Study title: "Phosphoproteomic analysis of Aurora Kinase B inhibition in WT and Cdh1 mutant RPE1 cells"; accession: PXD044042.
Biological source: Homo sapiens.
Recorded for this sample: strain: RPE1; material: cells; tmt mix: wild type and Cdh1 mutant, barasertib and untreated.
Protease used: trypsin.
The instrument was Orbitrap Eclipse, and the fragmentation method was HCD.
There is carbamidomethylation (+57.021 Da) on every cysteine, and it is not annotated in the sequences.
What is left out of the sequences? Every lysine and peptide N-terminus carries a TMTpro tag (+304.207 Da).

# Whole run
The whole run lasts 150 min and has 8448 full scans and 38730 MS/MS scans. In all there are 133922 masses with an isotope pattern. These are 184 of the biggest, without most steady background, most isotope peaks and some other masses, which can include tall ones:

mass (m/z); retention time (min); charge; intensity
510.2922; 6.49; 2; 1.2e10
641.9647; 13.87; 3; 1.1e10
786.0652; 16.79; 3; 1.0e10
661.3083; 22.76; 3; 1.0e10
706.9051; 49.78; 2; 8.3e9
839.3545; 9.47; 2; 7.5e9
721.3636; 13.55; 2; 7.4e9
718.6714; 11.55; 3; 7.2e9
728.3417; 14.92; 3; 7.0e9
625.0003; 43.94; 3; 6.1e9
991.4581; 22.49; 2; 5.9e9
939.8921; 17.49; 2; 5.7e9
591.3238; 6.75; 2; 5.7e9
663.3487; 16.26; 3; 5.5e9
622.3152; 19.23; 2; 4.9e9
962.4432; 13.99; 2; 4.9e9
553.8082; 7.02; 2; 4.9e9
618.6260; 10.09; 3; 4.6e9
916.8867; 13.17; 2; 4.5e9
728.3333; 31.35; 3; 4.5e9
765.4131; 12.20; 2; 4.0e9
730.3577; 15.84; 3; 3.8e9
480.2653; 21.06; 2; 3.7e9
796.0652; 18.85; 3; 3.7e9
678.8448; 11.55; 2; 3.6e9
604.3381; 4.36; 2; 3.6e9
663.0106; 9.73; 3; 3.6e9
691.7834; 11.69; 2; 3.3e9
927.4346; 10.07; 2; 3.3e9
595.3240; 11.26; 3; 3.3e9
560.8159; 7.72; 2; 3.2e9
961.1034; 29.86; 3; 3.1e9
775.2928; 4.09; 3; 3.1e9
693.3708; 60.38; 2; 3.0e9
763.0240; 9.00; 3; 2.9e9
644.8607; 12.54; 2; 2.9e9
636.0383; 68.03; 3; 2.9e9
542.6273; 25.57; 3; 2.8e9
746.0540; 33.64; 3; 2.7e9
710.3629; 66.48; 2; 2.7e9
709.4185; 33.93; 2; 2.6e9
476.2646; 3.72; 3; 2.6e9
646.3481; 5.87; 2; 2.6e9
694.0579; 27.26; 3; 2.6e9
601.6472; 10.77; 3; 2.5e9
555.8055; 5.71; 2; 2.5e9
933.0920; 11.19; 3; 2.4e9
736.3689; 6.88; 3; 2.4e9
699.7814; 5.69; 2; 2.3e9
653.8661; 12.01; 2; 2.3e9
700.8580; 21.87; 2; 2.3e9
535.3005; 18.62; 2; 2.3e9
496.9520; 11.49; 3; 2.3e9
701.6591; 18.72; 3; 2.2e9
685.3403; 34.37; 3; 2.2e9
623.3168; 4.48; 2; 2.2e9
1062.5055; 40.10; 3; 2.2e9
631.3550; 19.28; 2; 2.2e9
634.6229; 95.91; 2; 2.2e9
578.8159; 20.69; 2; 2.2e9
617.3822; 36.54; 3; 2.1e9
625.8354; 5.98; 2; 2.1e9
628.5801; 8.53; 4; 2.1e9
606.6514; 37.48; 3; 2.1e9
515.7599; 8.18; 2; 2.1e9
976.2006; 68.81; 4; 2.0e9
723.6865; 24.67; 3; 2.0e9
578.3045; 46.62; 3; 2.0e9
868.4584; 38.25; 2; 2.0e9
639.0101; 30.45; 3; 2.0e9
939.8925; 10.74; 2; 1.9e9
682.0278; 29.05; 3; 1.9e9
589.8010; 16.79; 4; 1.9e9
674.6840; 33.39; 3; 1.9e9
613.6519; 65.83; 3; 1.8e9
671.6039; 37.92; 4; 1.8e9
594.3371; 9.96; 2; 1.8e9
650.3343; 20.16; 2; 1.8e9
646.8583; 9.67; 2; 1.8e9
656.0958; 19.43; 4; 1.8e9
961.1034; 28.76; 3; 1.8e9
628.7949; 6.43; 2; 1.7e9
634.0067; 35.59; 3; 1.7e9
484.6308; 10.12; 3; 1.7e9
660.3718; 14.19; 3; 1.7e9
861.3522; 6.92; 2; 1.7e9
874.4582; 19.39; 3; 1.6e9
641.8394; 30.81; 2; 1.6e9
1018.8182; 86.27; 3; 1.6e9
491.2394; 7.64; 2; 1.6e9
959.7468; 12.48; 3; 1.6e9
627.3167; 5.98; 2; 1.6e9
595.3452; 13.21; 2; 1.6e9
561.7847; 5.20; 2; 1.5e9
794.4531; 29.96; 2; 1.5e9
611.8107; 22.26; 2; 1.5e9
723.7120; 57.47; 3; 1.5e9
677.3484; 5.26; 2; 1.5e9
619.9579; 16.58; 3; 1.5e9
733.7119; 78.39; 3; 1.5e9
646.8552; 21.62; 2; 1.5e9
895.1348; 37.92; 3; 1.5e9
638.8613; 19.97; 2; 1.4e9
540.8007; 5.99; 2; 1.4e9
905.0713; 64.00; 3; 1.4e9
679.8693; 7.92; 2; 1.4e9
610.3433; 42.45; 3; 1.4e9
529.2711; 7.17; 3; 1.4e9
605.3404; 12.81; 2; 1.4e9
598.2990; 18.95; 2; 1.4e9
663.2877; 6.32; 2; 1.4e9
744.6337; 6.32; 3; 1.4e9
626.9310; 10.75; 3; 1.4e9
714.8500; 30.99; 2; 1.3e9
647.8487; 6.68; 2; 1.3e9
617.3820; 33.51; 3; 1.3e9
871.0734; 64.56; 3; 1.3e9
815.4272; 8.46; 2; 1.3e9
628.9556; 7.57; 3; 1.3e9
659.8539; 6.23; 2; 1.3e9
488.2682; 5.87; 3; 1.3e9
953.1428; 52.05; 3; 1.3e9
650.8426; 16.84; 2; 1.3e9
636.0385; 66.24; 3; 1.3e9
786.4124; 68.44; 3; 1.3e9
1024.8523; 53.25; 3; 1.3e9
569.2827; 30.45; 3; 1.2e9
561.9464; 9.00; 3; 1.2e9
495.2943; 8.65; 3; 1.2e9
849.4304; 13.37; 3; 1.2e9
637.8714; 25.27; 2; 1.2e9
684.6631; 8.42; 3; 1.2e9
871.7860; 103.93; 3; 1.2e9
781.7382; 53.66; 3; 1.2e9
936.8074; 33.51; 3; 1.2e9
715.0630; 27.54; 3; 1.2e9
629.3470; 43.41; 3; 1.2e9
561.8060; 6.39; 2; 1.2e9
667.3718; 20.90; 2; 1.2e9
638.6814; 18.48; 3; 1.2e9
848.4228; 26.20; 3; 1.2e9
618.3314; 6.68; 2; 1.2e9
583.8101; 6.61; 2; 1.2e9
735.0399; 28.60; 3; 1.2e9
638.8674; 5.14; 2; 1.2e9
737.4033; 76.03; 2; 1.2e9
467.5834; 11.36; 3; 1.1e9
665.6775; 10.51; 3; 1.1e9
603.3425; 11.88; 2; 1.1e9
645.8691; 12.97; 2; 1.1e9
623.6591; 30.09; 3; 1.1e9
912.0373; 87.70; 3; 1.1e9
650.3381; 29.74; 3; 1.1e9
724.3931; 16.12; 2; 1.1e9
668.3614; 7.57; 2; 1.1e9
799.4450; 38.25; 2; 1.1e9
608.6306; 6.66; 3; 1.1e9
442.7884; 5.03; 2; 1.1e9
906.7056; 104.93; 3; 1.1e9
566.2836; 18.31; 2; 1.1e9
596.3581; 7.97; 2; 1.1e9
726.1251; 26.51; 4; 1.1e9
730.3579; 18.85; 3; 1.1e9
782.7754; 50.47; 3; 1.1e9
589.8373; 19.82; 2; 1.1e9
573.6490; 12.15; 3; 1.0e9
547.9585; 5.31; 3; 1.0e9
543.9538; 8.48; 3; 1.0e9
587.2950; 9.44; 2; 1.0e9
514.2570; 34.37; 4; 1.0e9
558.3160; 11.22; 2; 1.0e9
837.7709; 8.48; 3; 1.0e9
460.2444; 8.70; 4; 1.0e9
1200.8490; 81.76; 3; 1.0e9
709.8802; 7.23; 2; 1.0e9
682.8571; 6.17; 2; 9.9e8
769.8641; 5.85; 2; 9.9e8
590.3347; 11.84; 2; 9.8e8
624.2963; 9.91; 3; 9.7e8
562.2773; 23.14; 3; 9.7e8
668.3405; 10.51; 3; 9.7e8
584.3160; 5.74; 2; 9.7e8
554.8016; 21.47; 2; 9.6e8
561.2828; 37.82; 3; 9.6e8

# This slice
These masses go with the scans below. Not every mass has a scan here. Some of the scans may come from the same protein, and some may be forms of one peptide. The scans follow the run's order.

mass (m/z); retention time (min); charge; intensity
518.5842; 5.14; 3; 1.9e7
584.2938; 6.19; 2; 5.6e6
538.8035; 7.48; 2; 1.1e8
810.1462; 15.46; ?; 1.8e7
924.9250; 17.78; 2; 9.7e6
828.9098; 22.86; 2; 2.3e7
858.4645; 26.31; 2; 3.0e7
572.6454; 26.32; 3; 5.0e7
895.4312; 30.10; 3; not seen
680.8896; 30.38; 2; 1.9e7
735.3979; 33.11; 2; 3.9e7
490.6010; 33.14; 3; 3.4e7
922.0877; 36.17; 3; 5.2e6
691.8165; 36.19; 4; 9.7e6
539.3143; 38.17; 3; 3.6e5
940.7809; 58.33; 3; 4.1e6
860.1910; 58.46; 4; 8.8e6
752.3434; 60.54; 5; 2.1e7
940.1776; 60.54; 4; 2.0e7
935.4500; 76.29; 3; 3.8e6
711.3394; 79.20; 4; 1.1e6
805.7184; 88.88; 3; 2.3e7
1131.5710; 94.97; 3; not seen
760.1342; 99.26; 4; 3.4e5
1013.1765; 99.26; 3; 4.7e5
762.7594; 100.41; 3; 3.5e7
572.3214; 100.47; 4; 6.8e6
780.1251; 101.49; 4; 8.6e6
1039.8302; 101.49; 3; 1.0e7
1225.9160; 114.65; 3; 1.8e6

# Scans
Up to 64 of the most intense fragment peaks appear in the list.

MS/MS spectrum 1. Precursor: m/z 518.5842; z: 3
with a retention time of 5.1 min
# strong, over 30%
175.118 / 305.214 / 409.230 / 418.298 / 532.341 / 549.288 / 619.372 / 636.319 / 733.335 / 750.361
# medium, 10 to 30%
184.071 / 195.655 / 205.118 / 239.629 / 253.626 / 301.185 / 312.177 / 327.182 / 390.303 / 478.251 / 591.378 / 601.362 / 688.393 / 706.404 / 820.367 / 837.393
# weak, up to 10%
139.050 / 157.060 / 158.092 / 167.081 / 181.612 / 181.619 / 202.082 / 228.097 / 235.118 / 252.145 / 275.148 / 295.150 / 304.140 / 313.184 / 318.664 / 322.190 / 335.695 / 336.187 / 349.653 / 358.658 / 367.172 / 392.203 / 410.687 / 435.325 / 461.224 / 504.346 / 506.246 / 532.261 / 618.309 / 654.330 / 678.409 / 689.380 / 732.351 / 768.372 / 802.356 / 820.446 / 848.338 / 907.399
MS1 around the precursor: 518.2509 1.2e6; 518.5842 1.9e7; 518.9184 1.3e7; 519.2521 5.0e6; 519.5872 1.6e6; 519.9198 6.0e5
Proposed sequence: LNSSNSAS[Phospho]PHR (prob. 99%)
Source protein: E3 SUMO-protein ligase RanBP2 (RANBP2, P49792)
Fragment assignments: 158.09 is y1-NH3; 175.12 is y1; 184.07 is int NS-H2O; 202.08 is int NS; 205.12 is y3++; 235.12 is int PH; 239.63 is y4-H3PO4++; 275.15 is y5-H3PO4++; 295.15 is y2-NH3; 305.21 is tag ion; 312.18 is y2; 318.66 is y6-H3PO4++; 390.30 is a1; 392.20 is y3-NH3; 409.23 is y3; 418.30 is b1; 478.25 is y4-H3PO4; 504.35 is a2; 532.34 is b2; 549.29 is y5-H3PO4; 591.38 is a3; 601.36 is b3-H2O; 619.37 is b3; 636.32 is y6-H3PO4; 678.41 is a4; 688.39 is b4-H2O; 689.38 is b4-NH3; 706.40 is b4; 750.36 is y7-H3PO4; 820.45 is b5; 837.39 is y8-H3PO4; 848.34 is y7

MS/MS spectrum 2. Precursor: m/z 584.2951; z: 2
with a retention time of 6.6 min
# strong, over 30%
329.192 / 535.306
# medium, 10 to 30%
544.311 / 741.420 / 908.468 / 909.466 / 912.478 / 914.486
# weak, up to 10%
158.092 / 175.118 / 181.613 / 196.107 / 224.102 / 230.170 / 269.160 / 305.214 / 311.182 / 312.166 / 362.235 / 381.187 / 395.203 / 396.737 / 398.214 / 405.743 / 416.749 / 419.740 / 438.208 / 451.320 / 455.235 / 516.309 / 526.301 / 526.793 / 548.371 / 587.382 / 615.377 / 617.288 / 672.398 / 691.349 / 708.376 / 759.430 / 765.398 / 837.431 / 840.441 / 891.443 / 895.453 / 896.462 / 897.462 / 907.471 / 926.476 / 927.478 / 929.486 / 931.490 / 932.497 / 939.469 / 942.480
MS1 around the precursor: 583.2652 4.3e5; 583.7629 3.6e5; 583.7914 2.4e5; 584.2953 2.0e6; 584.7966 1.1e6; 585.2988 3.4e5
Proposed sequence: GPGVGS[Phospho]PGR (prob. 99%)
Source protein: Rho guanine nucleotide exchange factor 25 (ARHGEF25, Q86VW2)
Fragment assignments: 158.09 is y1-NH3; 175.12 is y1; 305.21 is tag ion; 311.18 is y3-H2O; 312.17 is y3-NH3; 329.19 is y3; 362.24 is b1; 398.21 is y4-H3PO4; 455.24 is y5-H3PO4; 516.31 is b3; 535.31 is p-H3PO4++; 587.38 is a4; 615.38 is b4; 672.40 is b5; 708.38 is y8-H3PO4; 741.42 is b6-H3PO4

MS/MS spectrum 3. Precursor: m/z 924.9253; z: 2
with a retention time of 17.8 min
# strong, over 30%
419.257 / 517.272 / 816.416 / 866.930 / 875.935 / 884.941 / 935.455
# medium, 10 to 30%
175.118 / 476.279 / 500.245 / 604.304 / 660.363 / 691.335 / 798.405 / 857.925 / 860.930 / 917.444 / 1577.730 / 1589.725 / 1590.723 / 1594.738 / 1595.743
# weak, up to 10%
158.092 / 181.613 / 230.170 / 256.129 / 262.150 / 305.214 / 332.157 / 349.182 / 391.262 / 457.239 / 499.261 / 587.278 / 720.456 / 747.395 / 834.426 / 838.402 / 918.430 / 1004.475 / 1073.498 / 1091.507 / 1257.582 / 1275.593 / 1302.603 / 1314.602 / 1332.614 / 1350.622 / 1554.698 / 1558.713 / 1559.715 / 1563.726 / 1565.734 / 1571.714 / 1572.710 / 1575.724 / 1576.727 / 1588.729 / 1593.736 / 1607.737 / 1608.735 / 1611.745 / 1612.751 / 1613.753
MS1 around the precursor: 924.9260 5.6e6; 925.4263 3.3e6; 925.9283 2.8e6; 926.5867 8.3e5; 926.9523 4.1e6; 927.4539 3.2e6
Proposed sequence: NGPSSS[Phospho]PFSSPASSR (prob. 99%)
Source protein: Nuclear envelope pore membrane protein POM 121 (POM121, Q96HA1) (or a close relative)
Fragment assignments: 158.09 is y1-NH3; 175.12 is y1; 256.13 is int SPA; 262.15 is y2; 305.21 is tag ion; 332.16 is y3-NH3; 349.18 is y3; 391.26 is a1; 419.26 is b1; 476.28 is b2; 499.26 is y5-H2O; 500.25 is y5-NH3; 517.27 is y5; 587.28 is y6-NH3; 604.30 is y6; 660.36 is b4; 691.34 is y7; 747.40 is b5; 816.42 is b6-H3PO4; 838.40 is y8; 875.94 is p-H3PO4++; 917.44 is y9-H2O; 918.43 is y9-NH3; 935.46 is y9; 1004.48 is y10-H3PO4; 1091.51 is y11-H3PO4; 1275.59 is y13-H3PO4; 1332.61 is y14-H3PO4

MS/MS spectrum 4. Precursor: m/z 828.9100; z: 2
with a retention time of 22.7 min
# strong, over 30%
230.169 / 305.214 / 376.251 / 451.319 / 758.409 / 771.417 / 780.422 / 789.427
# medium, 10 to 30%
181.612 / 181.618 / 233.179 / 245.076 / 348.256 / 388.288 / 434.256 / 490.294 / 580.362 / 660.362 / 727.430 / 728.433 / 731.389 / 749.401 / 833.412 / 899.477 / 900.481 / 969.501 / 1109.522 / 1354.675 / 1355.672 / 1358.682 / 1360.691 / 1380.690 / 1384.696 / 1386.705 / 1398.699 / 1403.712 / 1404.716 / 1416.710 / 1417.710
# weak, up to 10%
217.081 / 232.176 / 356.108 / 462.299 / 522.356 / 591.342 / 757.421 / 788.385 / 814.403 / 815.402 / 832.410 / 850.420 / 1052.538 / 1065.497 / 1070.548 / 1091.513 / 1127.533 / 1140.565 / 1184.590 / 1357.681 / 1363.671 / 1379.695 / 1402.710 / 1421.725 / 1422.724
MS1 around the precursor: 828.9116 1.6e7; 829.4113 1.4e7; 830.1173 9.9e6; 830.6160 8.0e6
Proposed sequence: ANTS[Phospho]GDFEK (prob. 98%)
Source protein: E3 SUMO-protein ligase RanBP2 (RANBP2, P49792) (or a close relative)
Fragment assignments: 305.21 is tag ion; 348.26 is a1; 376.25 is b1; 451.32 is y1; 462.30 is a2; 490.29 is b2; 580.36 is y2; 591.34 is b3; 660.36 is b4-H3PO4; 727.43 is y3; 832.41 is b6-H3PO4; 899.48 is y5; 900.48 is y5 13C

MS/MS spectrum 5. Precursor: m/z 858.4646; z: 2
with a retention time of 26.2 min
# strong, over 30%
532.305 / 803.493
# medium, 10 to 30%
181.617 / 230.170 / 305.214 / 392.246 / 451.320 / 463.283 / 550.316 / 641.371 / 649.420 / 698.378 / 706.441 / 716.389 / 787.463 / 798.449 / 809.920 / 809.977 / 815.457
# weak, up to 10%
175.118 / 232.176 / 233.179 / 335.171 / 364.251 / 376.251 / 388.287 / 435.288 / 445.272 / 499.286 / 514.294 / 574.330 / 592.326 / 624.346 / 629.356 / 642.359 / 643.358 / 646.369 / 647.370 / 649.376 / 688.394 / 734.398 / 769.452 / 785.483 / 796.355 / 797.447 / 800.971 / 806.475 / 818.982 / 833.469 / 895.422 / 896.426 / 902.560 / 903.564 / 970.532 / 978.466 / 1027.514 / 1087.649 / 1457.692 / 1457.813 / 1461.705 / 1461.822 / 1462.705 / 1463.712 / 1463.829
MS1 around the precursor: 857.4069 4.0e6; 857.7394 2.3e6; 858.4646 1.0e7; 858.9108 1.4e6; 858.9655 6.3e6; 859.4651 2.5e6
Proposed sequence: SASPS[Phospho]VPGPTK (prob. 60%); else SAS[Phospho]PSVPGPTK (prob. 40%)
The doubt is over which residue is modified.
Source protein: Histone-lysine N-methyltransferase 2A (KMT2A, Q03164)
Fragment assignments (first sequence): 305.21 is tag ion; 364.25 is a1; 392.25 is b1; 435.29 is a2; 445.27 is b2-H2O; 451.32 is y1; 463.28 is b2; 532.31 is b3-H2O; 550.32 is b3; 629.36 is b4-H2O; 647.37 is b4; 649.42 is y3; 706.44 is y4; 716.39 is b5-H3PO4; 785.48 is y5-H2O; 796.36 is b5-H2O; 803.49 is y5; 815.46 is b6-H3PO4; 895.42 is b6-H2O; 902.56 is y6

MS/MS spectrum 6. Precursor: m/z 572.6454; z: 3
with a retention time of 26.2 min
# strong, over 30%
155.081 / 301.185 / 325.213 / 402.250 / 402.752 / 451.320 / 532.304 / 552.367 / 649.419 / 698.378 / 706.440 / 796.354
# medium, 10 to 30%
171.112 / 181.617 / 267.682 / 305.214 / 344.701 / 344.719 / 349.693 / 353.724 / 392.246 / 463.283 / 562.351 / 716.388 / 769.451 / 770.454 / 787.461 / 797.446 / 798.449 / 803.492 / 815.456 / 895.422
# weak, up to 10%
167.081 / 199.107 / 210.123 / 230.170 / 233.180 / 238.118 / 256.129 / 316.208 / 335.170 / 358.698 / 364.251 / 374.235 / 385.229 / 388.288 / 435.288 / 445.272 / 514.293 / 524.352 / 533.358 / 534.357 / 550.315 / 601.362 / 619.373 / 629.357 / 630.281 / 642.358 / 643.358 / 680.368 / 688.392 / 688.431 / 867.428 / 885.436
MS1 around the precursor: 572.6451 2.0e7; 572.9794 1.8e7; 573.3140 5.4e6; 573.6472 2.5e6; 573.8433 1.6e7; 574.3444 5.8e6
Proposed sequence: SAS[Phospho]PSVPGPTK (prob. 99%)
Source protein: Histone-lysine N-methyltransferase 2A (KMT2A, Q03164)
Fragment assignments: 155.08 is int PG; 171.11 is int PT-CO; 199.11 is int PT; 238.12 is int GPT-H2O; 256.13 is int GPT; 267.68 is y2-H2O++; 305.21 is tag ion; 316.21 is y3-H2O++; 325.21 is y3++; 344.72 is y4-H2O++; 353.72 is y4++; 364.25 is a1; 392.25 is b1; 402.25 is y5++; 402.75 is y5++ 13C; 435.29 is a2; 445.27 is b2-H2O; 451.32 is y1; 463.28 is b2; 532.30 is b3-H3PO4; 534.36 is y2-H2O; 552.37 is y2; 629.36 is b4-H3PO4; 630.28 is b3; 649.42 is y3; 688.43 is y4-H2O; 706.44 is y4; 716.39 is b5-H3PO4; 796.35 is b5-H2O; 803.49 is y5; 815.46 is b6-H3PO4; 895.42 is b6-H2O

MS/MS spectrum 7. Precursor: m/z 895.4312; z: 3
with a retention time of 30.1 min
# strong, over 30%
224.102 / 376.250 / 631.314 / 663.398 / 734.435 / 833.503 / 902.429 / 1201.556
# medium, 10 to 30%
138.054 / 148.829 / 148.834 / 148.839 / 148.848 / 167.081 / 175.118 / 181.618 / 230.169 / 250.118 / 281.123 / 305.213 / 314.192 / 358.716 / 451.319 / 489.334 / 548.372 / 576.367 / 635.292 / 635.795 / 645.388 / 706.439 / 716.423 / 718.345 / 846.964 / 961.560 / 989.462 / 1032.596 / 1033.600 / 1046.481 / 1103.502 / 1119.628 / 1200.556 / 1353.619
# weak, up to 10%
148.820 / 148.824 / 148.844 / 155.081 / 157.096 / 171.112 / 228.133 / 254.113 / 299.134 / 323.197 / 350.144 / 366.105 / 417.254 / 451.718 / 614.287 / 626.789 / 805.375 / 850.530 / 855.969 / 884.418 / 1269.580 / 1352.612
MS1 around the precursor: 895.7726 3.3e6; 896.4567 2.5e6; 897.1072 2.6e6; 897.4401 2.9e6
Proposed sequence: ALSSAVQASPTS[Phospho]PGGSPSSPSSGQR (prob. 95%)
Source protein: Histone-lysine N-methyltransferase 2A (KMT2A, Q03164)
Fragment assignments: 155.08 is int PG; 171.11 is int AV; 175.12 is y1; 228.13 is int VQ; 299.13 is int PGGS; 305.21 is tag ion; 366.11 is int PTS[Phospho]; 376.25 is b1; 451.72 is y9++; 489.33 is b2; 548.37 is a3; 576.37 is b3; 614.29 is y6-NH3; 631.31 is y6; 635.29 is y14-H3PO4++; 635.80 is y14-H3PO4++ 13C; 645.39 is b4-H2O; 663.40 is b4; 706.44 is a5; 716.42 is b5-H2O; 718.35 is y7; 734.44 is b5; 805.38 is y8; 833.50 is b6; 884.42 is y9-H2O; 902.43 is y9; 961.56 is b7; 989.46 is y10; 1032.60 is b8; 1033.60 is b8 13C; 1046.48 is y11; 1103.50 is y12; 1119.63 is b9; 1200.56 is y13; 1201.56 is y13 13C; 1269.58 is y14-H3PO4

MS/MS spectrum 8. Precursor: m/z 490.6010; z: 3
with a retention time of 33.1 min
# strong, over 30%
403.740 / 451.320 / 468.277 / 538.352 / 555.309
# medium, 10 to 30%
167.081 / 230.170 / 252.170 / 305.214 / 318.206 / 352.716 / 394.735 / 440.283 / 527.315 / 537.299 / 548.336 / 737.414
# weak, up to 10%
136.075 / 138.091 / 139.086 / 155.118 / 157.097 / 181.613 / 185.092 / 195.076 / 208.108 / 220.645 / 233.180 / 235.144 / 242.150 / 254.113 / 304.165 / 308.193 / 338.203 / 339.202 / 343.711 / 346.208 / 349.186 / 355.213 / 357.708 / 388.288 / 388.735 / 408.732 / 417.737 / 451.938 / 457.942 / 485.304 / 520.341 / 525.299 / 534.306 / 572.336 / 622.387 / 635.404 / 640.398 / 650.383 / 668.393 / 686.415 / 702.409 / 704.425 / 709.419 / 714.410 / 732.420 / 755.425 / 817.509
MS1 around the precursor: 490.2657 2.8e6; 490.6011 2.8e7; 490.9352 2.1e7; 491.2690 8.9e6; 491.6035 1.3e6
Proposed sequence: YSLS[Phospho]PSK (prob. 99%)
Source protein: E3 SUMO-protein ligase RanBP2 (RANBP2, P49792) (or a close relative)
Fragment assignments: 136.08 is Imm-Y; 157.10 is int PS-CO; 167.08 is int PS-H2O; 185.09 is int PS; 305.21 is tag ion; 318.21 is y3++; 352.72 is y4-H3PO4++; 440.28 is a1; 451.32 is y1; 457.94 is p-H3PO4+++; 468.28 is b1; 520.34 is y2-H2O; 527.32 is a2; 537.30 is b2-H2O; 538.35 is y2; 555.31 is b2; 635.40 is y3; 640.40 is a3; 650.38 is b3-H2O; 668.39 is b3; 704.43 is y4-H3PO4; 737.41 is b4-H3PO4; 817.51 is y5-H3PO4

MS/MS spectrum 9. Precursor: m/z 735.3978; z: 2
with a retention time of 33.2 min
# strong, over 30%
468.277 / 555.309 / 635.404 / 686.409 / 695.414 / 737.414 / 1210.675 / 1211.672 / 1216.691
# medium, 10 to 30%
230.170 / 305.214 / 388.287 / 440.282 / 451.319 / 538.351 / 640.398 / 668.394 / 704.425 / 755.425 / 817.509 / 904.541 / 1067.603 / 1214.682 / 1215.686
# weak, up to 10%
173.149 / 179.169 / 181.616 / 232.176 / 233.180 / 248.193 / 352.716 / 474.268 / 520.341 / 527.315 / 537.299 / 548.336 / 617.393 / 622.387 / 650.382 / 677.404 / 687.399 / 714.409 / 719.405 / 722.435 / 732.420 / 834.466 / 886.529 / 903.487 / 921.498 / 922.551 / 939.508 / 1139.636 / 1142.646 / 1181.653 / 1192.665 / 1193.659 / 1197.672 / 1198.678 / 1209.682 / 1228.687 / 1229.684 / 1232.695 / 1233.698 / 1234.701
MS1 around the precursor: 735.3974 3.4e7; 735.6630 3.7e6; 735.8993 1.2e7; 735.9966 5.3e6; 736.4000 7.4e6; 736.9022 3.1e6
Same neutral mass as scan 8, in a different charge state and at about the same time. The peaks in common include that scan's b1, b2, b3, y1, y2 and y3.
Proposed sequence: YSLS[Phospho]PSK (prob. 99%)
Source protein: E3 SUMO-protein ligase RanBP2 (RANBP2, P49792) (or a close relative)
Fragment assignments: 305.21 is tag ion; 352.72 is y4-H3PO4++; 440.28 is a1; 451.32 is y1; 468.28 is b1; 520.34 is y2-H2O; 527.32 is a2; 537.30 is b2-H2O; 538.35 is y2; 555.31 is b2; 617.39 is y3-H2O; 635.40 is y3; 640.40 is a3; 650.38 is b3-H2O; 668.39 is b3; 686.41 is p-H3PO4++; 704.43 is y4-H3PO4; 737.41 is b4-H3PO4; 817.51 is y5-H3PO4; 834.47 is b5-H3PO4; 904.54 is y6-H3PO4; 921.50 is b6-H3PO4

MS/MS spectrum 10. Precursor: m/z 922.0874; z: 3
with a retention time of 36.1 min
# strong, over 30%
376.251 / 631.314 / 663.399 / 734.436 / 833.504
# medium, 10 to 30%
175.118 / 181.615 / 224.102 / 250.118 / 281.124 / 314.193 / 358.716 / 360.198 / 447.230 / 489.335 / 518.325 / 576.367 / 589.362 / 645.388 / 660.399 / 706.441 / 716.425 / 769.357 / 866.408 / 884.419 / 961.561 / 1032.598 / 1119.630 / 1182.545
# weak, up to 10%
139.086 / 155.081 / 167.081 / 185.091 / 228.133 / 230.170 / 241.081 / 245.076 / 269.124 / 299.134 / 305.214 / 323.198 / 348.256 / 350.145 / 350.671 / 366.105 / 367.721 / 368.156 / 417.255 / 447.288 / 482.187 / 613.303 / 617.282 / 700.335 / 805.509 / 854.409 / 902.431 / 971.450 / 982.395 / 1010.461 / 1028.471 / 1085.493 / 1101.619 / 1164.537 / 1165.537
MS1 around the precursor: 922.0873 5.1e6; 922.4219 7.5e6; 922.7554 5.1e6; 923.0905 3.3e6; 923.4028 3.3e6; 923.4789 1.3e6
Against scan 7, this peptide measures about 79.97 Da heavier. The peaks in common include scan 7's b4, b5, b6, b7, b8, b9, y1 and y6. Shifted by that mass: scan 7's y9 to 982.40.
Proposed sequence: ALSSAVQASPTS[Phospho]PGGSPSS[Phospho]PSSGQR (prob. 85%); else ALSSAVQASPT[Phospho]SPGGSPSS[Phospho]PSSGQR (prob. 5%)
The doubt is over which residue is modified.
Source protein: Histone-lysine N-methyltransferase 2A (KMT2A, Q03164)
Fragment assignments (first sequence): 155.08 is int PG; 167.08 is int SP-H2O; 175.12 is y1; 185.09 is int SP; 228.13 is int VQ; 299.13 is int PGGS; 305.21 is tag ion; 348.26 is a1; 350.67 is y7-H3PO4++; 360.20 is y3; 366.11 is int PTS[Phospho]; 376.25 is b1; 447.23 is y4; 489.34 is b2; 576.37 is b3; 613.30 is y6-H2O; 631.31 is y6; 645.39 is b4-H2O; 663.40 is b4; 700.34 is y7-H3PO4; 706.44 is a5; 716.43 is b5-H2O; 734.44 is b5; 805.51 is a6; 833.50 is b6; 884.42 is y9-H3PO4; 961.56 is b7; 971.45 is y10-H3PO4; 982.40 is y9; 1028.47 is y11-H3PO4; 1032.60 is b8; 1085.49 is y12-H3PO4; 1101.62 is b9-H2O; 1119.63 is b9; 1182.55 is y13-H3PO4

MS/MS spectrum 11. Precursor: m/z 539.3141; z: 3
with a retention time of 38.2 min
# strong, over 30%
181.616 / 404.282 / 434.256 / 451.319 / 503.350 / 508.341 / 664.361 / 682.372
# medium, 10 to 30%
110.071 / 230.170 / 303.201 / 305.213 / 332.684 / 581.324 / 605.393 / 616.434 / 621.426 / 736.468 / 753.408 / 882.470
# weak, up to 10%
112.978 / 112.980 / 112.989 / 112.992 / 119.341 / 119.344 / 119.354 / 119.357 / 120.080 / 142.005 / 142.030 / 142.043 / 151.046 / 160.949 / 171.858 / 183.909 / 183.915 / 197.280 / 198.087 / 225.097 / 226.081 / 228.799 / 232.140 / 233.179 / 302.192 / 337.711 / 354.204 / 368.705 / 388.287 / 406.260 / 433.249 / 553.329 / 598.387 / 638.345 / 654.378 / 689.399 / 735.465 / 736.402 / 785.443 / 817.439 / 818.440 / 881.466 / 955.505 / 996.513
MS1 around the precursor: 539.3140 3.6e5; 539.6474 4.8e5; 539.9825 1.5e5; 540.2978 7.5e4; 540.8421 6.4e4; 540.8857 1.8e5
Proposed sequence: EFTAQNLGK (prob. 99%)
Source protein: Eukaryotic translation initiation factor 3 subunit H (EIF3H, O15372)
Fragment assignments: 120.08 is Imm-F; 305.21 is tag ion; 406.26 is a1; 434.26 is b1; 451.32 is y1; 508.34 is y2; 553.33 is a2; 581.32 is b2; 621.43 is y3; 654.38 is a3; 664.36 is b3-H2O; 682.37 is b3; 735.47 is y4; 753.41 is b4; 881.47 is b5

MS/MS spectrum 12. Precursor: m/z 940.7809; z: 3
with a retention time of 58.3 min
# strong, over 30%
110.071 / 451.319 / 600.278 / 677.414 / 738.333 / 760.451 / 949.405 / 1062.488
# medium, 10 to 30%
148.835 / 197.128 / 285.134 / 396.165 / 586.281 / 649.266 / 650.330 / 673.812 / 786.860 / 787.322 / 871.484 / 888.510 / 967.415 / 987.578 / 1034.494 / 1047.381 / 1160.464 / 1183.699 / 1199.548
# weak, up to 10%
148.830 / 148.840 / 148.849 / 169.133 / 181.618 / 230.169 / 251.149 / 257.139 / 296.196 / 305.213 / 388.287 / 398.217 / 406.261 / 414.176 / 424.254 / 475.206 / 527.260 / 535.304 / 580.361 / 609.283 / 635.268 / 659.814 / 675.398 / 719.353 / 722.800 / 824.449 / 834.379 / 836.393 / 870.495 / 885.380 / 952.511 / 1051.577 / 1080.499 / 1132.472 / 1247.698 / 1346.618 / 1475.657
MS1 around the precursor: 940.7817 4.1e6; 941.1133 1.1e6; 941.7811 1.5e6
Proposed sequence: TEDS[Phospho]DDIHFEPVVQM[Oxidation]PEK (prob. 99%)
Source protein: E3 SUMO-protein ligase RanBP2 (RANBP2, P49792) (or a close relative)
Fragment assignments: 110.07 is Imm-H; 169.13 is int PV-CO; 197.13 is int PV; 251.15 is int IH; 257.14 is int HF-CO; 285.13 is int HF; 296.20 is int PVV; 305.21 is tag ion; 396.17 is int HFE-H2O; 398.22 is int IHF; 406.26 is b1; 414.18 is int HFE; 424.25 is int PVVQ; 451.32 is y1; 527.26 is int IHFE; 535.30 is b2; 580.36 is y2; 600.28 is b8-H3PO4++; 649.27 is b8++; 650.33 is b3; 673.81 is b9-H3PO4++; 677.41 is y3; 719.35 is b4-H3PO4; 722.80 is b9++; 738.33 is b10-H3PO4++; 760.45 is y4-CH4SO; 786.86 is b11-H3PO4++; 787.32 is b10++; 824.45 is y4; 834.38 is b5-H3PO4; 836.39 is b12-H3PO4++; 885.38 is b12++; 888.51 is y5-CH4SO; 949.41 is b6-H3PO4; 952.51 is y5; 987.58 is y6-CH4SO; 1047.38 is b6; 1051.58 is y6; 1062.49 is b7-H3PO4; 1132.47 is a7; 1160.46 is b7; 1183.70 is y8-CH4SO; 1199.55 is b8-H3PO4; 1247.70 is y8; 1346.62 is b9-H3PO4; 1475.66 is b10-H3PO4

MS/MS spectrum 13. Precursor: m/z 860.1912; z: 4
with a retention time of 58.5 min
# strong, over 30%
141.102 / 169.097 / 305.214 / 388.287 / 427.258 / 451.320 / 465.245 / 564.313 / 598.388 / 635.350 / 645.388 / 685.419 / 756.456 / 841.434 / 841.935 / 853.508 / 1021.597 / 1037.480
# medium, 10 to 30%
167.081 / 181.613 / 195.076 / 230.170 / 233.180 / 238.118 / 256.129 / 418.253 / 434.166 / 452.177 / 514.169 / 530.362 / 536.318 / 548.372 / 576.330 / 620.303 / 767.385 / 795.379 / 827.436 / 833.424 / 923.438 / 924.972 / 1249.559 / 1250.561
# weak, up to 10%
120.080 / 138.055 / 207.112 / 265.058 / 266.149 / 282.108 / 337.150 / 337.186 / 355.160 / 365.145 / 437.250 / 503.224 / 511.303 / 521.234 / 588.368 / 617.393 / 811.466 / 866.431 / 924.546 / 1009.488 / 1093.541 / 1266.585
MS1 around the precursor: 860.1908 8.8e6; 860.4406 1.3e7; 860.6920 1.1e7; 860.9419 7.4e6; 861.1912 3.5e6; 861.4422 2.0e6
Proposed sequence: CVACQNPDKPS[Phospho]PSTSVPAPASFK (prob. 60%); else CVACQNPDKPSPS[Phospho]TSVPAPASFK (prob. 15%); else CVACQNPDKPSPSTS[Phospho]VPAPASFK (prob. 15%); else CVACQNPDKPSPST[Phospho]SVPAPASFK (prob. 10%)
The doubt is over which residue is modified.
Source protein: E3 SUMO-protein ligase RanBP2 (RANBP2, P49792)
Fragment assignments (first sequence): 120.08 is Imm-F; 141.10 is int PA-CO; 169.10 is int PA; 238.12 is int PAS-H2O; 256.13 is int PAS; 265.06 is int PS[Phospho]; 266.15 is int PAP; 305.21 is tag ion; 337.19 is int PAPA; 418.25 is y5-H2O++; 427.26 is y5++; 437.25 is a1; 451.32 is y1; 465.25 is b1; 511.30 is y7++; 530.36 is int KP; 536.32 is a2; 564.31 is b2; 598.39 is y2; 635.35 is b3; 645.39 is int PDK; 685.42 is y3; 756.46 is y4; 767.39 is a4; 795.38 is b4; 841.43 is b9++; 841.94 is b9++ 13C; 853.51 is y5; 923.44 is b5; 924.55 is y6; 1009.49 is a6; 1021.60 is y7; 1037.48 is b6; 1249.56 is b8; 1250.56 is b8 13C

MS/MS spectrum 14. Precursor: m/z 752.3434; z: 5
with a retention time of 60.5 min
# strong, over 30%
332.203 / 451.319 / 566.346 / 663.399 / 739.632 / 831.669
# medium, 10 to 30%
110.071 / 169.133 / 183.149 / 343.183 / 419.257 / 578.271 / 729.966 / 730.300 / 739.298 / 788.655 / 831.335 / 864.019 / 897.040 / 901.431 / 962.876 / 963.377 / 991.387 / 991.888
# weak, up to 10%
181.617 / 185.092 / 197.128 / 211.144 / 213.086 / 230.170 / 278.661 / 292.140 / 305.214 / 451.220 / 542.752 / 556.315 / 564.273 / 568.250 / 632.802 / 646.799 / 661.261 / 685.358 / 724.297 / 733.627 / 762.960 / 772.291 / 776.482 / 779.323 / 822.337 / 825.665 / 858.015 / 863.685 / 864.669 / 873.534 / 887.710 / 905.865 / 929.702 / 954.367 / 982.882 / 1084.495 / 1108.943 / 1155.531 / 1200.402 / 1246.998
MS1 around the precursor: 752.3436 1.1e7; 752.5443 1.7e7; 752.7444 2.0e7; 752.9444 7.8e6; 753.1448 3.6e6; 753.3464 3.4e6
Proposed sequence: NHETDGGS[Phospho]AHGDDDDDGPHFEPVVPLPDK (prob. 98%)
Source protein: E3 SUMO-protein ligase RanBP2 (RANBP2, P49792)
Fragment assignments: 110.07 is Imm-H; 169.13 is int PV-CO; 183.15 is int PL-CO; 185.09 is int PD-CO; 197.13 is int PV; 211.14 is int PL; 213.09 is int PD; 278.66 is b2++; 292.14 is int GPH; 305.21 is tag ion; 332.20 is y3++; 343.18 is b3++; 419.26 is b1; 451.22 is b5++; 451.32 is y1; 542.75 is b8-H3PO4++; 556.32 is b2; 566.35 is y2; 578.27 is b9-H3PO4++; 646.80 is b10-H3PO4++; 663.40 is y3; 685.36 is b3; 724.30 is b11++; 776.48 is y4; 873.53 is y5; 901.43 is b5; 962.88 is b16-H3PO4++; 963.38 is b16-H3PO4++ 13C; 991.39 is b17-H3PO4++; 991.89 is b17-H3PO4++ 13C; 1084.50 is b8-H3PO4; 1155.53 is b9-H3PO4

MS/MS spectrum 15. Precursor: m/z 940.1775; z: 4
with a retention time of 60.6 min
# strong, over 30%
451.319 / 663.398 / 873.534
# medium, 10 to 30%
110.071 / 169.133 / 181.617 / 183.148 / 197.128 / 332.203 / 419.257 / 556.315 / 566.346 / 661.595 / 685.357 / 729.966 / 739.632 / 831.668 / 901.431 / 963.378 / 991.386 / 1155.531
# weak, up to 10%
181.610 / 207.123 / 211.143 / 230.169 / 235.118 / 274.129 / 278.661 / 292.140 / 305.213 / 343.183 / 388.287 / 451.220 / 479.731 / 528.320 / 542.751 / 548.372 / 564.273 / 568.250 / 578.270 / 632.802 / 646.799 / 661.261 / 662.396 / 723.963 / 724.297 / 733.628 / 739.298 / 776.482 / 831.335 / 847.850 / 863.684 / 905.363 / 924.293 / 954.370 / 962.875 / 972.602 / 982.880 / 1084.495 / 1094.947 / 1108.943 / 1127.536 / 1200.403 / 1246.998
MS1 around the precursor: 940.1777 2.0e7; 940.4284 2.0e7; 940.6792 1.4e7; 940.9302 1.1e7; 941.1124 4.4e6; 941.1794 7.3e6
The same neutral mass as scan 14, at another charge and at about the same time. Shared peaks include scan 14's b5++, b11++, y1, y2, y3, y3++, y4 and y5.
Proposed sequence: NHETDGGS[Phospho]AHGDDDDDGPHFEPVVPLPDK (prob. 99%)
Source protein: E3 SUMO-protein ligase RanBP2 (RANBP2, P49792)
Fragment assignments: 110.07 is Imm-H; 169.13 is int PV-CO; 183.15 is int PL-CO; 197.13 is int PV; 207.12 is int PH-CO; 211.14 is int PL; 235.12 is int PH; 278.66 is b2++; 292.14 is int GPH; 305.21 is tag ion; 332.20 is y3++; 343.18 is b3++; 419.26 is b1; 451.22 is b5++; 451.32 is y1; 479.73 is b6++; 528.32 is a2; 542.75 is b8-H3PO4++; 556.32 is b2; 566.35 is y2; 578.27 is b9-H3PO4++; 646.80 is b10-H3PO4++; 663.40 is y3; 685.36 is b3; 724.30 is b11++; 776.48 is y4; 847.85 is b14-H3PO4++; 873.53 is y5; 901.43 is b5; 905.36 is b15-H3PO4++; 962.88 is b16-H3PO4++; 963.38 is b16-H3PO4++ 13C; 972.60 is y6; 991.39 is b17-H3PO4++; 1084.50 is b8-H3PO4; 1155.53 is b9-H3PO4

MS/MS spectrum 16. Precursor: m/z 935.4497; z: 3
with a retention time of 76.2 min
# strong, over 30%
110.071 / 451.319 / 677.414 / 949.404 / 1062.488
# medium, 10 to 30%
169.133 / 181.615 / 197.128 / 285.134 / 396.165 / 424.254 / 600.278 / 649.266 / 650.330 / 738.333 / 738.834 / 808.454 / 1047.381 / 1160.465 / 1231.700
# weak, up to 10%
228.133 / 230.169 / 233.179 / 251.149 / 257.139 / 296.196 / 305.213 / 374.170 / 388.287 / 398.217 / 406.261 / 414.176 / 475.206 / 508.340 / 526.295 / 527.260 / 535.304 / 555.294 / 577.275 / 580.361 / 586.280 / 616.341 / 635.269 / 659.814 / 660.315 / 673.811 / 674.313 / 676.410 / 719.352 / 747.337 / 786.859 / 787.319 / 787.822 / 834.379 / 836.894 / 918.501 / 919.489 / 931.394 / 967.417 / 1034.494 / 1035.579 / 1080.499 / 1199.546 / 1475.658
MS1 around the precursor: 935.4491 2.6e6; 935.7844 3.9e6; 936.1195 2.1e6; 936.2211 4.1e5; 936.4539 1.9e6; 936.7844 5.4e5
Relative to scan 12, this peptide measures about 15.99 Da lighter. Shared peaks include scan 12's b3, b6, b7, b8++, b10++, y1, y2 and y3. Shifted by that mass: that scan's y4 to 808.45, y6 to 1035.58, y8 to 1231.70.
Proposed sequence: TEDS[Phospho]DDIHFEPVVQMPEK (prob. 99%)
Source protein: E3 SUMO-protein ligase RanBP2 (RANBP2, P49792) (or a close relative)
Fragment assignments: 110.07 is Imm-H; 169.13 is int PV-CO; 197.13 is int PV; 228.13 is int VQ; 251.15 is int IH; 257.14 is int HF-CO; 285.13 is int HF; 296.20 is int PVV; 305.21 is tag ion; 374.17 is int FEP; 396.17 is int HFE-H2O; 398.22 is int IHF; 406.26 is b1; 414.18 is int HFE; 424.25 is int PVVQ; 451.32 is y1; 527.26 is int IHFE; 535.30 is b2; 555.29 is int PVVQM; 580.36 is y2; 600.28 is b8-H3PO4++; 649.27 is b8++; 650.33 is b3; 673.81 is b9-H3PO4++; 674.31 is b9-H3PO4++ 13C; 677.41 is y3; 719.35 is b4-H3PO4; 738.33 is b10-H3PO4++; 738.83 is b10-H3PO4++ 13C; 786.86 is b11-H3PO4++; 787.32 is b10++; 787.82 is b10++ 13C; 808.45 is y4; 834.38 is b5-H3PO4; 918.50 is y5-H2O; 919.49 is y5-NH3; 949.40 is b6-H3PO4; 1035.58 is y6; 1047.38 is b6; 1062.49 is b7-H3PO4; 1160.47 is b7; 1199.55 is b8-H3PO4; 1231.70 is y8; 1475.66 is b10-H3PO4

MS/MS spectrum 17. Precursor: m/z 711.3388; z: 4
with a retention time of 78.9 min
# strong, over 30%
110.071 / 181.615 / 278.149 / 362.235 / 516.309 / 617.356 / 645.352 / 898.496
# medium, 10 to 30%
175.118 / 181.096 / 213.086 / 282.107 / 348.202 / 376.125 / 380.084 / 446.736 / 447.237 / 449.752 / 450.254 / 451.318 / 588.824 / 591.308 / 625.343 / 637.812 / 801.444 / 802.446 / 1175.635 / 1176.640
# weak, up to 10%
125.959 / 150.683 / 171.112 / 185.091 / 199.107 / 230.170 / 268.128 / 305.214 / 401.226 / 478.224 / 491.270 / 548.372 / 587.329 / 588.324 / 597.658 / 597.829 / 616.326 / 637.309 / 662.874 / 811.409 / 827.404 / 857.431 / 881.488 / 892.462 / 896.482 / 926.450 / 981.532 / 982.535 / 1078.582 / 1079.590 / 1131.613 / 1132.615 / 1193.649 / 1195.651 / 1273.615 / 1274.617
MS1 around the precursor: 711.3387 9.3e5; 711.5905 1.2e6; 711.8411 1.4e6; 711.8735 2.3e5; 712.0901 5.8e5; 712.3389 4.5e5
Proposed sequence: GPGEPDS[Phospho]PTPLHPPT[Phospho]PPILSTDR (prob. 80%); else GPGEPDSPT[Phospho]PLHPPT[Phospho]PPILSTDR (prob. 20%)
The doubt is over which residue is modified.
Source protein: Histone-lysine N-methyltransferase 2A (KMT2A, Q03164)
Fragment assignments (first sequence): 110.07 is Imm-H; 171.11 is int PT-CO; 175.12 is y1; 181.10 is int PT-H2O; 185.09 is int PD-CO; 199.11 is int PT; 213.09 is int PD; 305.21 is tag ion; 348.20 is int PLH; 362.24 is b1; 376.13 is int PPT[Phospho]; 380.08 is int PDS[Phospho]; 401.23 is y7++; 449.75 is y8++; 450.25 is y8++ 13C; 478.22 is y4; 491.27 is y9-H3PO4++; 516.31 is b3; 588.32 is y11-H3PO4++; 588.82 is y11-H3PO4++ 13C; 591.31 is y5; 617.36 is a4; 637.31 is y11++; 645.35 is b4; 801.44 is y7; 802.45 is y7 13C; 857.43 is b6; 898.50 is y8; 926.45 is b7-H3PO4; 981.53 is y9-H3PO4; 982.54 is y9-H3PO4 13C; 1078.58 is y10-H3PO4; 1079.59 is y10-H3PO4 13C; 1175.64 is y11-H3PO4; 1273.62 is y11; 1274.62 is y11 13C

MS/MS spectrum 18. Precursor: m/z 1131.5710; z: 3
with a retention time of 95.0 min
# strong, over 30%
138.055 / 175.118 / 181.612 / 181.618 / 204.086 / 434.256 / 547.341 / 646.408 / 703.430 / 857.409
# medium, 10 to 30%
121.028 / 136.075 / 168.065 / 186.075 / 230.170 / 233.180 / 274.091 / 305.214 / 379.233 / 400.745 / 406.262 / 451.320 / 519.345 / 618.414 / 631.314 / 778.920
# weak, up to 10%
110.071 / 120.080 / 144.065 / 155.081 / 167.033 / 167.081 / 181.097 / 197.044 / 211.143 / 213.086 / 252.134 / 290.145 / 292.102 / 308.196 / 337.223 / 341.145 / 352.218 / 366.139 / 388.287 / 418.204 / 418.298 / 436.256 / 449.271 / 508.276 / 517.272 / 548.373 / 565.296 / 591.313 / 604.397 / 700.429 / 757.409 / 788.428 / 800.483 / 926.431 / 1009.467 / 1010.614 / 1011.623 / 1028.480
Proposed sequence: ELVGPPLAETVFT[Phospho]PKTS[Phospho]PENVQDR (prob. 65%); else ELVGPPLAET[Phospho]VFTPKTS[Phospho]PENVQDR (prob. 30%)
The doubt is over which residue is modified.
Source protein: E3 SUMO-protein ligase RanBP2 (RANBP2, P49792)
Fragment assignments (first sequence): 120.08 is Imm-F; 155.08 is int GP; 175.12 is y1; 211.14 is int PL; 252.13 is int GPP; 290.15 is y2; 305.21 is tag ion; 308.20 is int PPL; 341.15 is int PEN; 379.23 is int PPLA; 406.26 is a1; 418.20 is y3; 434.26 is b1; 508.28 is int PPLAE; 517.27 is y4; 519.35 is a2; 547.34 is b2; 618.41 is a3; 631.31 is y5; 646.41 is b3; 703.43 is b4; 778.92 is y11-H3PO4++; 800.48 is b5; 857.41 is y7; 926.43 is y8-H3PO4; 1010.61 is b7

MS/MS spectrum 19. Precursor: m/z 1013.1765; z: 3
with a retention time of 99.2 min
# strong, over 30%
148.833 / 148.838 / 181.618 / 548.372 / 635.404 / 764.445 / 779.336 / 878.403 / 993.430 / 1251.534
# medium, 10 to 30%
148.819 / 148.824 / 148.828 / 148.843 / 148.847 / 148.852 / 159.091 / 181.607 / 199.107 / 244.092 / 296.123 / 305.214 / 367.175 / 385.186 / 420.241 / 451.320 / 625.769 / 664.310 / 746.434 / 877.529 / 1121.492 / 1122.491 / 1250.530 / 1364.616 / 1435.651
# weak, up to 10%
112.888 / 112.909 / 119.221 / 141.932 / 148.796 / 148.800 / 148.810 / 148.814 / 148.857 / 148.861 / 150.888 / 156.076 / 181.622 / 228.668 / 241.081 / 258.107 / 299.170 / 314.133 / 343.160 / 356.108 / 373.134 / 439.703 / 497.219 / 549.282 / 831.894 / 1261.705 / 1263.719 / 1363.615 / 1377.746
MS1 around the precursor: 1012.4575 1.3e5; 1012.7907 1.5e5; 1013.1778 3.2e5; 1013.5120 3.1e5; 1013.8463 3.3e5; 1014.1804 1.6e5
Proposed sequence: DEDDVDQELANIDPTWIESPK (prob. 99%)
Source protein: SRSF protein kinase 2 (SRPK2, P78362)
Fragment assignments: 159.09 is Imm-W; 199.11 is int PT; 244.09 is int DQ; 258.11 is int QE; 296.12 is int DPT-H2O; 299.17 is int LAN; 305.21 is tag ion; 314.13 is int DPT; 343.16 is int VDQ; 367.18 is int PTW-H2O; 373.13 is int DQE; 385.19 is int PTW; 420.24 is b1; 451.32 is y1; 548.37 is y2; 549.28 is b2; 635.40 is y3; 664.31 is b3; 746.43 is y4-H2O; 764.45 is y4; 779.34 is b4; 877.53 is y5; 878.40 is b5; 993.43 is b6; 1121.49 is b7; 1122.49 is b7 13C; 1250.53 is b8; 1251.53 is b8 13C; 1261.71 is y8; 1363.62 is b9

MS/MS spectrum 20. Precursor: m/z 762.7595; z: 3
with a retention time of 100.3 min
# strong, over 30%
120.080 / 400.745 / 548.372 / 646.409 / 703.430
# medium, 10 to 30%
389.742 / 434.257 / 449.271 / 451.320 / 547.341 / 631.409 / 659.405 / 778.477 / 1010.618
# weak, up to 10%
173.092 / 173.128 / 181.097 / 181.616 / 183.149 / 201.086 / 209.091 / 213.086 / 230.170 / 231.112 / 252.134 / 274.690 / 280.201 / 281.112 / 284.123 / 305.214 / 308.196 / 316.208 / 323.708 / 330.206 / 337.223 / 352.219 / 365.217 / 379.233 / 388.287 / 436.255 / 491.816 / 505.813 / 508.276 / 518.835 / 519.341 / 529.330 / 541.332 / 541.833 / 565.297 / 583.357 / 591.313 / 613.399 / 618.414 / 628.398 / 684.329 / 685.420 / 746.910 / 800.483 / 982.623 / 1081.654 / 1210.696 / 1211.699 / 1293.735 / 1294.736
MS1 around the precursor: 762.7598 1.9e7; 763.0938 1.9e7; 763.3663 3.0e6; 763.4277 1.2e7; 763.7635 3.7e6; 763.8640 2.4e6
Proposed sequence: ELVGPPLAETVFT[Phospho]PK (prob. 99%)
Source protein: E3 SUMO-protein ligase RanBP2 (RANBP2, P49792)
Fragment assignments: 120.08 is Imm-F; 173.09 is int AE-CO; 201.09 is int AE; 252.13 is int GPP; 274.69 is y2++; 305.21 is tag ion; 308.20 is int PPL; 316.21 is y3-H3PO4++; 365.22 is int GPPL; 379.23 is int PPLA; 389.74 is y4-H3PO4++; 434.26 is b1; 451.32 is y1; 508.28 is int PPLAE; 519.34 is a2; 529.33 is b2-H2O; 547.34 is b2; 548.37 is y2; 618.41 is a3; 628.40 is b3-H2O; 631.41 is y3-H3PO4; 646.41 is b3; 685.42 is b4-H2O; 703.43 is b4; 778.48 is y4-H3PO4; 800.48 is b5; 982.62 is a7; 1010.62 is b7; 1081.65 is b8; 1210.70 is b9; 1211.70 is b9 13C; 1293.74 is b10-H2O; 1294.74 is b10-H2O 13C

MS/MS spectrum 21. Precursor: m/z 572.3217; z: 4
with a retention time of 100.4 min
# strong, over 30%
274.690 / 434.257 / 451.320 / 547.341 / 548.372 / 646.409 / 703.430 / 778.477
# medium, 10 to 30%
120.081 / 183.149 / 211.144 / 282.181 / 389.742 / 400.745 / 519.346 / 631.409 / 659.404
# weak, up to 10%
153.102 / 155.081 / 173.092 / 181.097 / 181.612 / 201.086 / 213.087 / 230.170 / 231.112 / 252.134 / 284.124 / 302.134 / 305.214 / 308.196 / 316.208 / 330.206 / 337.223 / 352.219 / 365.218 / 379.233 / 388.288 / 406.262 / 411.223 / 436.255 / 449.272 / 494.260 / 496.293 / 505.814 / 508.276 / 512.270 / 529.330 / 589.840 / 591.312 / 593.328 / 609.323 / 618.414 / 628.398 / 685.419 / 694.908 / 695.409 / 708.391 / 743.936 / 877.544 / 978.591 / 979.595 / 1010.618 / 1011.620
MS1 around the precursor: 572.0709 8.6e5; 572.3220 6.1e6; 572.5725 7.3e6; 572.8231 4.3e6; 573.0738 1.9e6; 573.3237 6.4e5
Same neutral mass as scan 20, in a different charge state and at about the same time. The peaks in common include that scan's b1, b2, b3, b4, b7, y1, y2 and y2++.
Proposed sequence: ELVGPPLAETVFT[Phospho]PK (prob. 99%)
Source protein: E3 SUMO-protein ligase RanBP2 (RANBP2, P49792)
Fragment assignments: 120.08 is Imm-F; 155.08 is int GP; 173.09 is int AE-CO; 183.15 is int PL-CO; 201.09 is int AE; 211.14 is int PL; 252.13 is int GPP; 274.69 is y2++; 282.18 is int PLA; 284.12 is int AET-H2O; 302.13 is int AET; 305.21 is tag ion; 308.20 is int PPL; 316.21 is y3-H3PO4++; 365.22 is int GPPL; 379.23 is int PPLA; 389.74 is y4-H3PO4++; 406.26 is a1; 411.22 is int PLAE; 434.26 is b1; 451.32 is y1; 508.28 is int PPLAE; 512.27 is int PLAET; 519.35 is a2; 529.33 is b2-H2O; 547.34 is b2; 548.37 is y2; 589.84 is y8-H3PO4++; 609.32 is int PPLAET; 618.41 is a3; 628.40 is b3-H2O; 631.41 is y3-H3PO4; 646.41 is b3; 685.42 is b4-H2O; 694.91 is y10-H3PO4++; 695.41 is y10-H3PO4++ 13C; 703.43 is b4; 778.48 is y4-H3PO4; 877.54 is y5-H3PO4; 978.59 is y6-H3PO4; 979.60 is y6-H3PO4 13C; 1010.62 is b7; 1011.62 is b7 13C

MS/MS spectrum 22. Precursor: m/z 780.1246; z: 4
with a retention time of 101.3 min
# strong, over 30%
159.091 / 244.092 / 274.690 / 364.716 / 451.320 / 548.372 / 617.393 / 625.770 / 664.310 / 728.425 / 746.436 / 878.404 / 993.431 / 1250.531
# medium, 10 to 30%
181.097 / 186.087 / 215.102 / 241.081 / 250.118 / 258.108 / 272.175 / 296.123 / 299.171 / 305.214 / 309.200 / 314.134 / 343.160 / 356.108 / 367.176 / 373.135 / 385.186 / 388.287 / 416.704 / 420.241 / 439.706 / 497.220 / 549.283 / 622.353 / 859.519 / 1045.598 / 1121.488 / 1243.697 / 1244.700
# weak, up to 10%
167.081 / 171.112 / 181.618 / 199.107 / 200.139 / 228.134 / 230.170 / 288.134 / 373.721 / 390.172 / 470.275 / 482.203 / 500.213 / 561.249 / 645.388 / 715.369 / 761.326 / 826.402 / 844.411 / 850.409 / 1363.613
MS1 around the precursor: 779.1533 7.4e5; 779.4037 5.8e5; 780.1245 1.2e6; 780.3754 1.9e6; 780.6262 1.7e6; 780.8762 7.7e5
Against scan 19, the neutral mass is about 79.96 Da heavier. Shared peaks include that scan's b3, b5, b6, b7, b8, b9, y1 and y2. Moved by the same mass: scan 19's y3 to 715.37, y4 to 844.41.
Proposed sequence: DEDDVDQELANIDPTWIES[Phospho]PK (prob. 99%)
Source protein: SRSF protein kinase 2 (SRPK2, P78362)
Fragment assignments: 159.09 is Imm-W; 171.11 is int PT-CO; 181.10 is int PT-H2O; 186.09 is int AN; 199.11 is int PT; 200.14 is int NI-CO; 215.10 is int DV; 228.13 is int NI; 244.09 is int DQ; 258.11 is int QE; 274.69 is y2++; 288.13 is int TW; 296.12 is int DPT-H2O; 299.17 is int LAN; 305.21 is tag ion; 309.20 is y3-H3PO4++; 314.13 is int DPT; 343.16 is int VDQ; 367.18 is int PTW-H2O; 373.14 is int DQE; 373.72 is y4-H3PO4++; 385.19 is int PTW; 420.24 is b1; 451.32 is y1; 500.21 is int DPTW; 548.37 is y2; 549.28 is b2; 617.39 is y3-H3PO4; 622.35 is y8-H3PO4++; 664.31 is b3; 715.37 is y3; 746.44 is y4-H3PO4; 761.33 is b4-H2O; 826.40 is y4-H2O; 844.41 is y4; 850.41 is a5; 859.52 is y5-H3PO4; 878.40 is b5; 993.43 is b6; 1045.60 is y6-H3PO4; 1121.49 is b7; 1243.70 is y8-H3PO4; 1244.70 is y8-H3PO4 13C; 1250.53 is b8; 1363.61 is b9

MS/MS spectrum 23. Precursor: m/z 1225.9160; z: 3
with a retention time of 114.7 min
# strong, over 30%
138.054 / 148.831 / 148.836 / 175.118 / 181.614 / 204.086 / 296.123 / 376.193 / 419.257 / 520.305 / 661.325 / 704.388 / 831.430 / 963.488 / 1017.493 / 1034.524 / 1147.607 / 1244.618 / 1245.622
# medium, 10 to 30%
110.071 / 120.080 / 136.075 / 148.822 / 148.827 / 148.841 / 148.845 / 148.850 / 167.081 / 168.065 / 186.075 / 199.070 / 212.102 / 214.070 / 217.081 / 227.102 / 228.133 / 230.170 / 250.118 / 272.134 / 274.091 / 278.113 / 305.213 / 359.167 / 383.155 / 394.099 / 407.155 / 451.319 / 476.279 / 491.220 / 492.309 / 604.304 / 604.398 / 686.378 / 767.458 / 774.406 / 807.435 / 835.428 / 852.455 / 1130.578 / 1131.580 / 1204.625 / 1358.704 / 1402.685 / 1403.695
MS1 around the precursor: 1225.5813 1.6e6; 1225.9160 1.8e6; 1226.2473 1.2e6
Proposed sequence: NTPSMQALGES[Phospho]PESSSSELLNLGEGLGLDSNR at M+2 (prob. 80%); else another sequence or form (prob. 20%)
Source protein: Histone-lysine N-methyltransferase 2A (KMT2A, Q03164), if the peptide is right
Fragment assignments: 175.12 is y1; 199.07 is int ES-H2O; 217.08 is int ES; 227.10 is int PE; 228.13 is int LN; 272.13 is y2-NH3; 305.21 is tag ion; 359.17 is y3-NH3; 376.19 is y3; 394.10 is int ES[Phospho]P; 419.26 is b1; 491.22 is y4; 492.31 is a2; 520.31 is b2; 604.30 is y5; 661.33 is y6; 686.38 is b4-H2O; 704.39 is b4; 774.41 is y7; 807.44 is a5; 831.43 is y8; 835.43 is b5; 963.49 is b6; 1017.49 is y10; 1034.52 is b7; 1130.58 is y11; 1131.58 is y11 13C; 1147.61 is b8; 1204.63 is b9; 1244.62 is y12; 1245.62 is y12 13C; 1402.69 is b11-H3PO4; 1403.70 is b11-H3PO4 13C

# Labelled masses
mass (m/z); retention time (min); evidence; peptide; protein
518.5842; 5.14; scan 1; LNSSNSAS[Phospho]PHR; RANBP2
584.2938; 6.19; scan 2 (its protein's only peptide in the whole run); GPGVGS[Phospho]PGR; ARHGEF25 (rests on one peptide)
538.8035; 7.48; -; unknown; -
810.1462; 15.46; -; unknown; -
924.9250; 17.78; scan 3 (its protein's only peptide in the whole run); NGPSSS[Phospho]PFSSPASSR; POM121 (or a close relative) (rests on one peptide)
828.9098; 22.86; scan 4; ANTS[Phospho]GDFEK; RANBP2 (or a close relative)
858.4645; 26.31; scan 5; SASPS[Phospho]VPGPTK (site uncertain); KMT2A
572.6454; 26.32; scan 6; SAS[Phospho]PSVPGPTK; KMT2A
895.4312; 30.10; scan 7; ALSSAVQASPTS[Phospho]PGGSPSSPSSGQR; KMT2A
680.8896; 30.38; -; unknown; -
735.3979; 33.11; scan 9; YSLS[Phospho]PSK; RANBP2 (or a close relative)
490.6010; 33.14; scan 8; YSLS[Phospho]PSK; RANBP2 (or a close relative)
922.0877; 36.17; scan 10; ALSSAVQASPTS[Phospho]PGGSPSS[Phospho]PSSGQR (site uncertain); KMT2A
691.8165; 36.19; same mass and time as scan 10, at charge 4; ALSSAVQASPTS[Phospho]PGGSPSS[Phospho]PSSGQR (site uncertain); KMT2A
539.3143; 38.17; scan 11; EFTAQNLGK; EIF3H
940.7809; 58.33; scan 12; TEDS[Phospho]DDIHFEPVVQM[Oxidation]PEK; RANBP2 (or a close relative)
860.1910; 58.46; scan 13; CVACQNPDKPS[Phospho]PSTSVPAPASFK (site uncertain); RANBP2
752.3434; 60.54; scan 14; NHETDGGS[Phospho]AHGDDDDDGPHFEPVVPLPDK; RANBP2
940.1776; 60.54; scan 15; NHETDGGS[Phospho]AHGDDDDDGPHFEPVVPLPDK; RANBP2
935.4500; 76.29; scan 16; TEDS[Phospho]DDIHFEPVVQMPEK; RANBP2 (or a close relative)
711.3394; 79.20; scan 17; GPGEPDS[Phospho]PTPLHPPT[Phospho]PPILSTDR (site uncertain); KMT2A
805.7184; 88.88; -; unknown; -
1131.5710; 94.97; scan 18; ELVGPPLAETVFT[Phospho]PKTS[Phospho]PENVQDR (site uncertain); RANBP2
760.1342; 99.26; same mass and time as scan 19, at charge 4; DEDDVDQELANIDPTWIESPK; SRPK2
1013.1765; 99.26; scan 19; DEDDVDQELANIDPTWIESPK; SRPK2
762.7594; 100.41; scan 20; ELVGPPLAETVFT[Phospho]PK; RANBP2
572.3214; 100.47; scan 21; ELVGPPLAETVFT[Phospho]PK; RANBP2
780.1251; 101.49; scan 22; DEDDVDQELANIDPTWIES[Phospho]PK; SRPK2
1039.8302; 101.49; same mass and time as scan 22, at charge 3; DEDDVDQELANIDPTWIES[Phospho]PK; SRPK2
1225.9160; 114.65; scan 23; NTPSMQALGES[Phospho]PESSSSELLNLGEGLGLDSNR at M+2 (uncertain); KMT2A, if the peptide is right

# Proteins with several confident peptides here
- Scans 1, 4, 8, 9, 12, 13, 14, 15, 16, 18, 20 and 21: 8 peptides of E3 SUMO-protein ligase RanBP2 (RANBP2, P49792). These scans cover residues 785-791, 830-840, 1153-1181, 1384-1407, 1563-1585, 1990-1998 and 2005-2022 of its 3224 residues. 3 of the peptides could also come from a close relative.
- Scans 5, 6, 7, 10 and 17: 3 peptides of Histone-lysine N-methyltransferase 2A (KMT2A, Q03164). These scans cover residues 1831-1853 and 3500-3535 of its 3969 residues. Scan 23 may belong here too.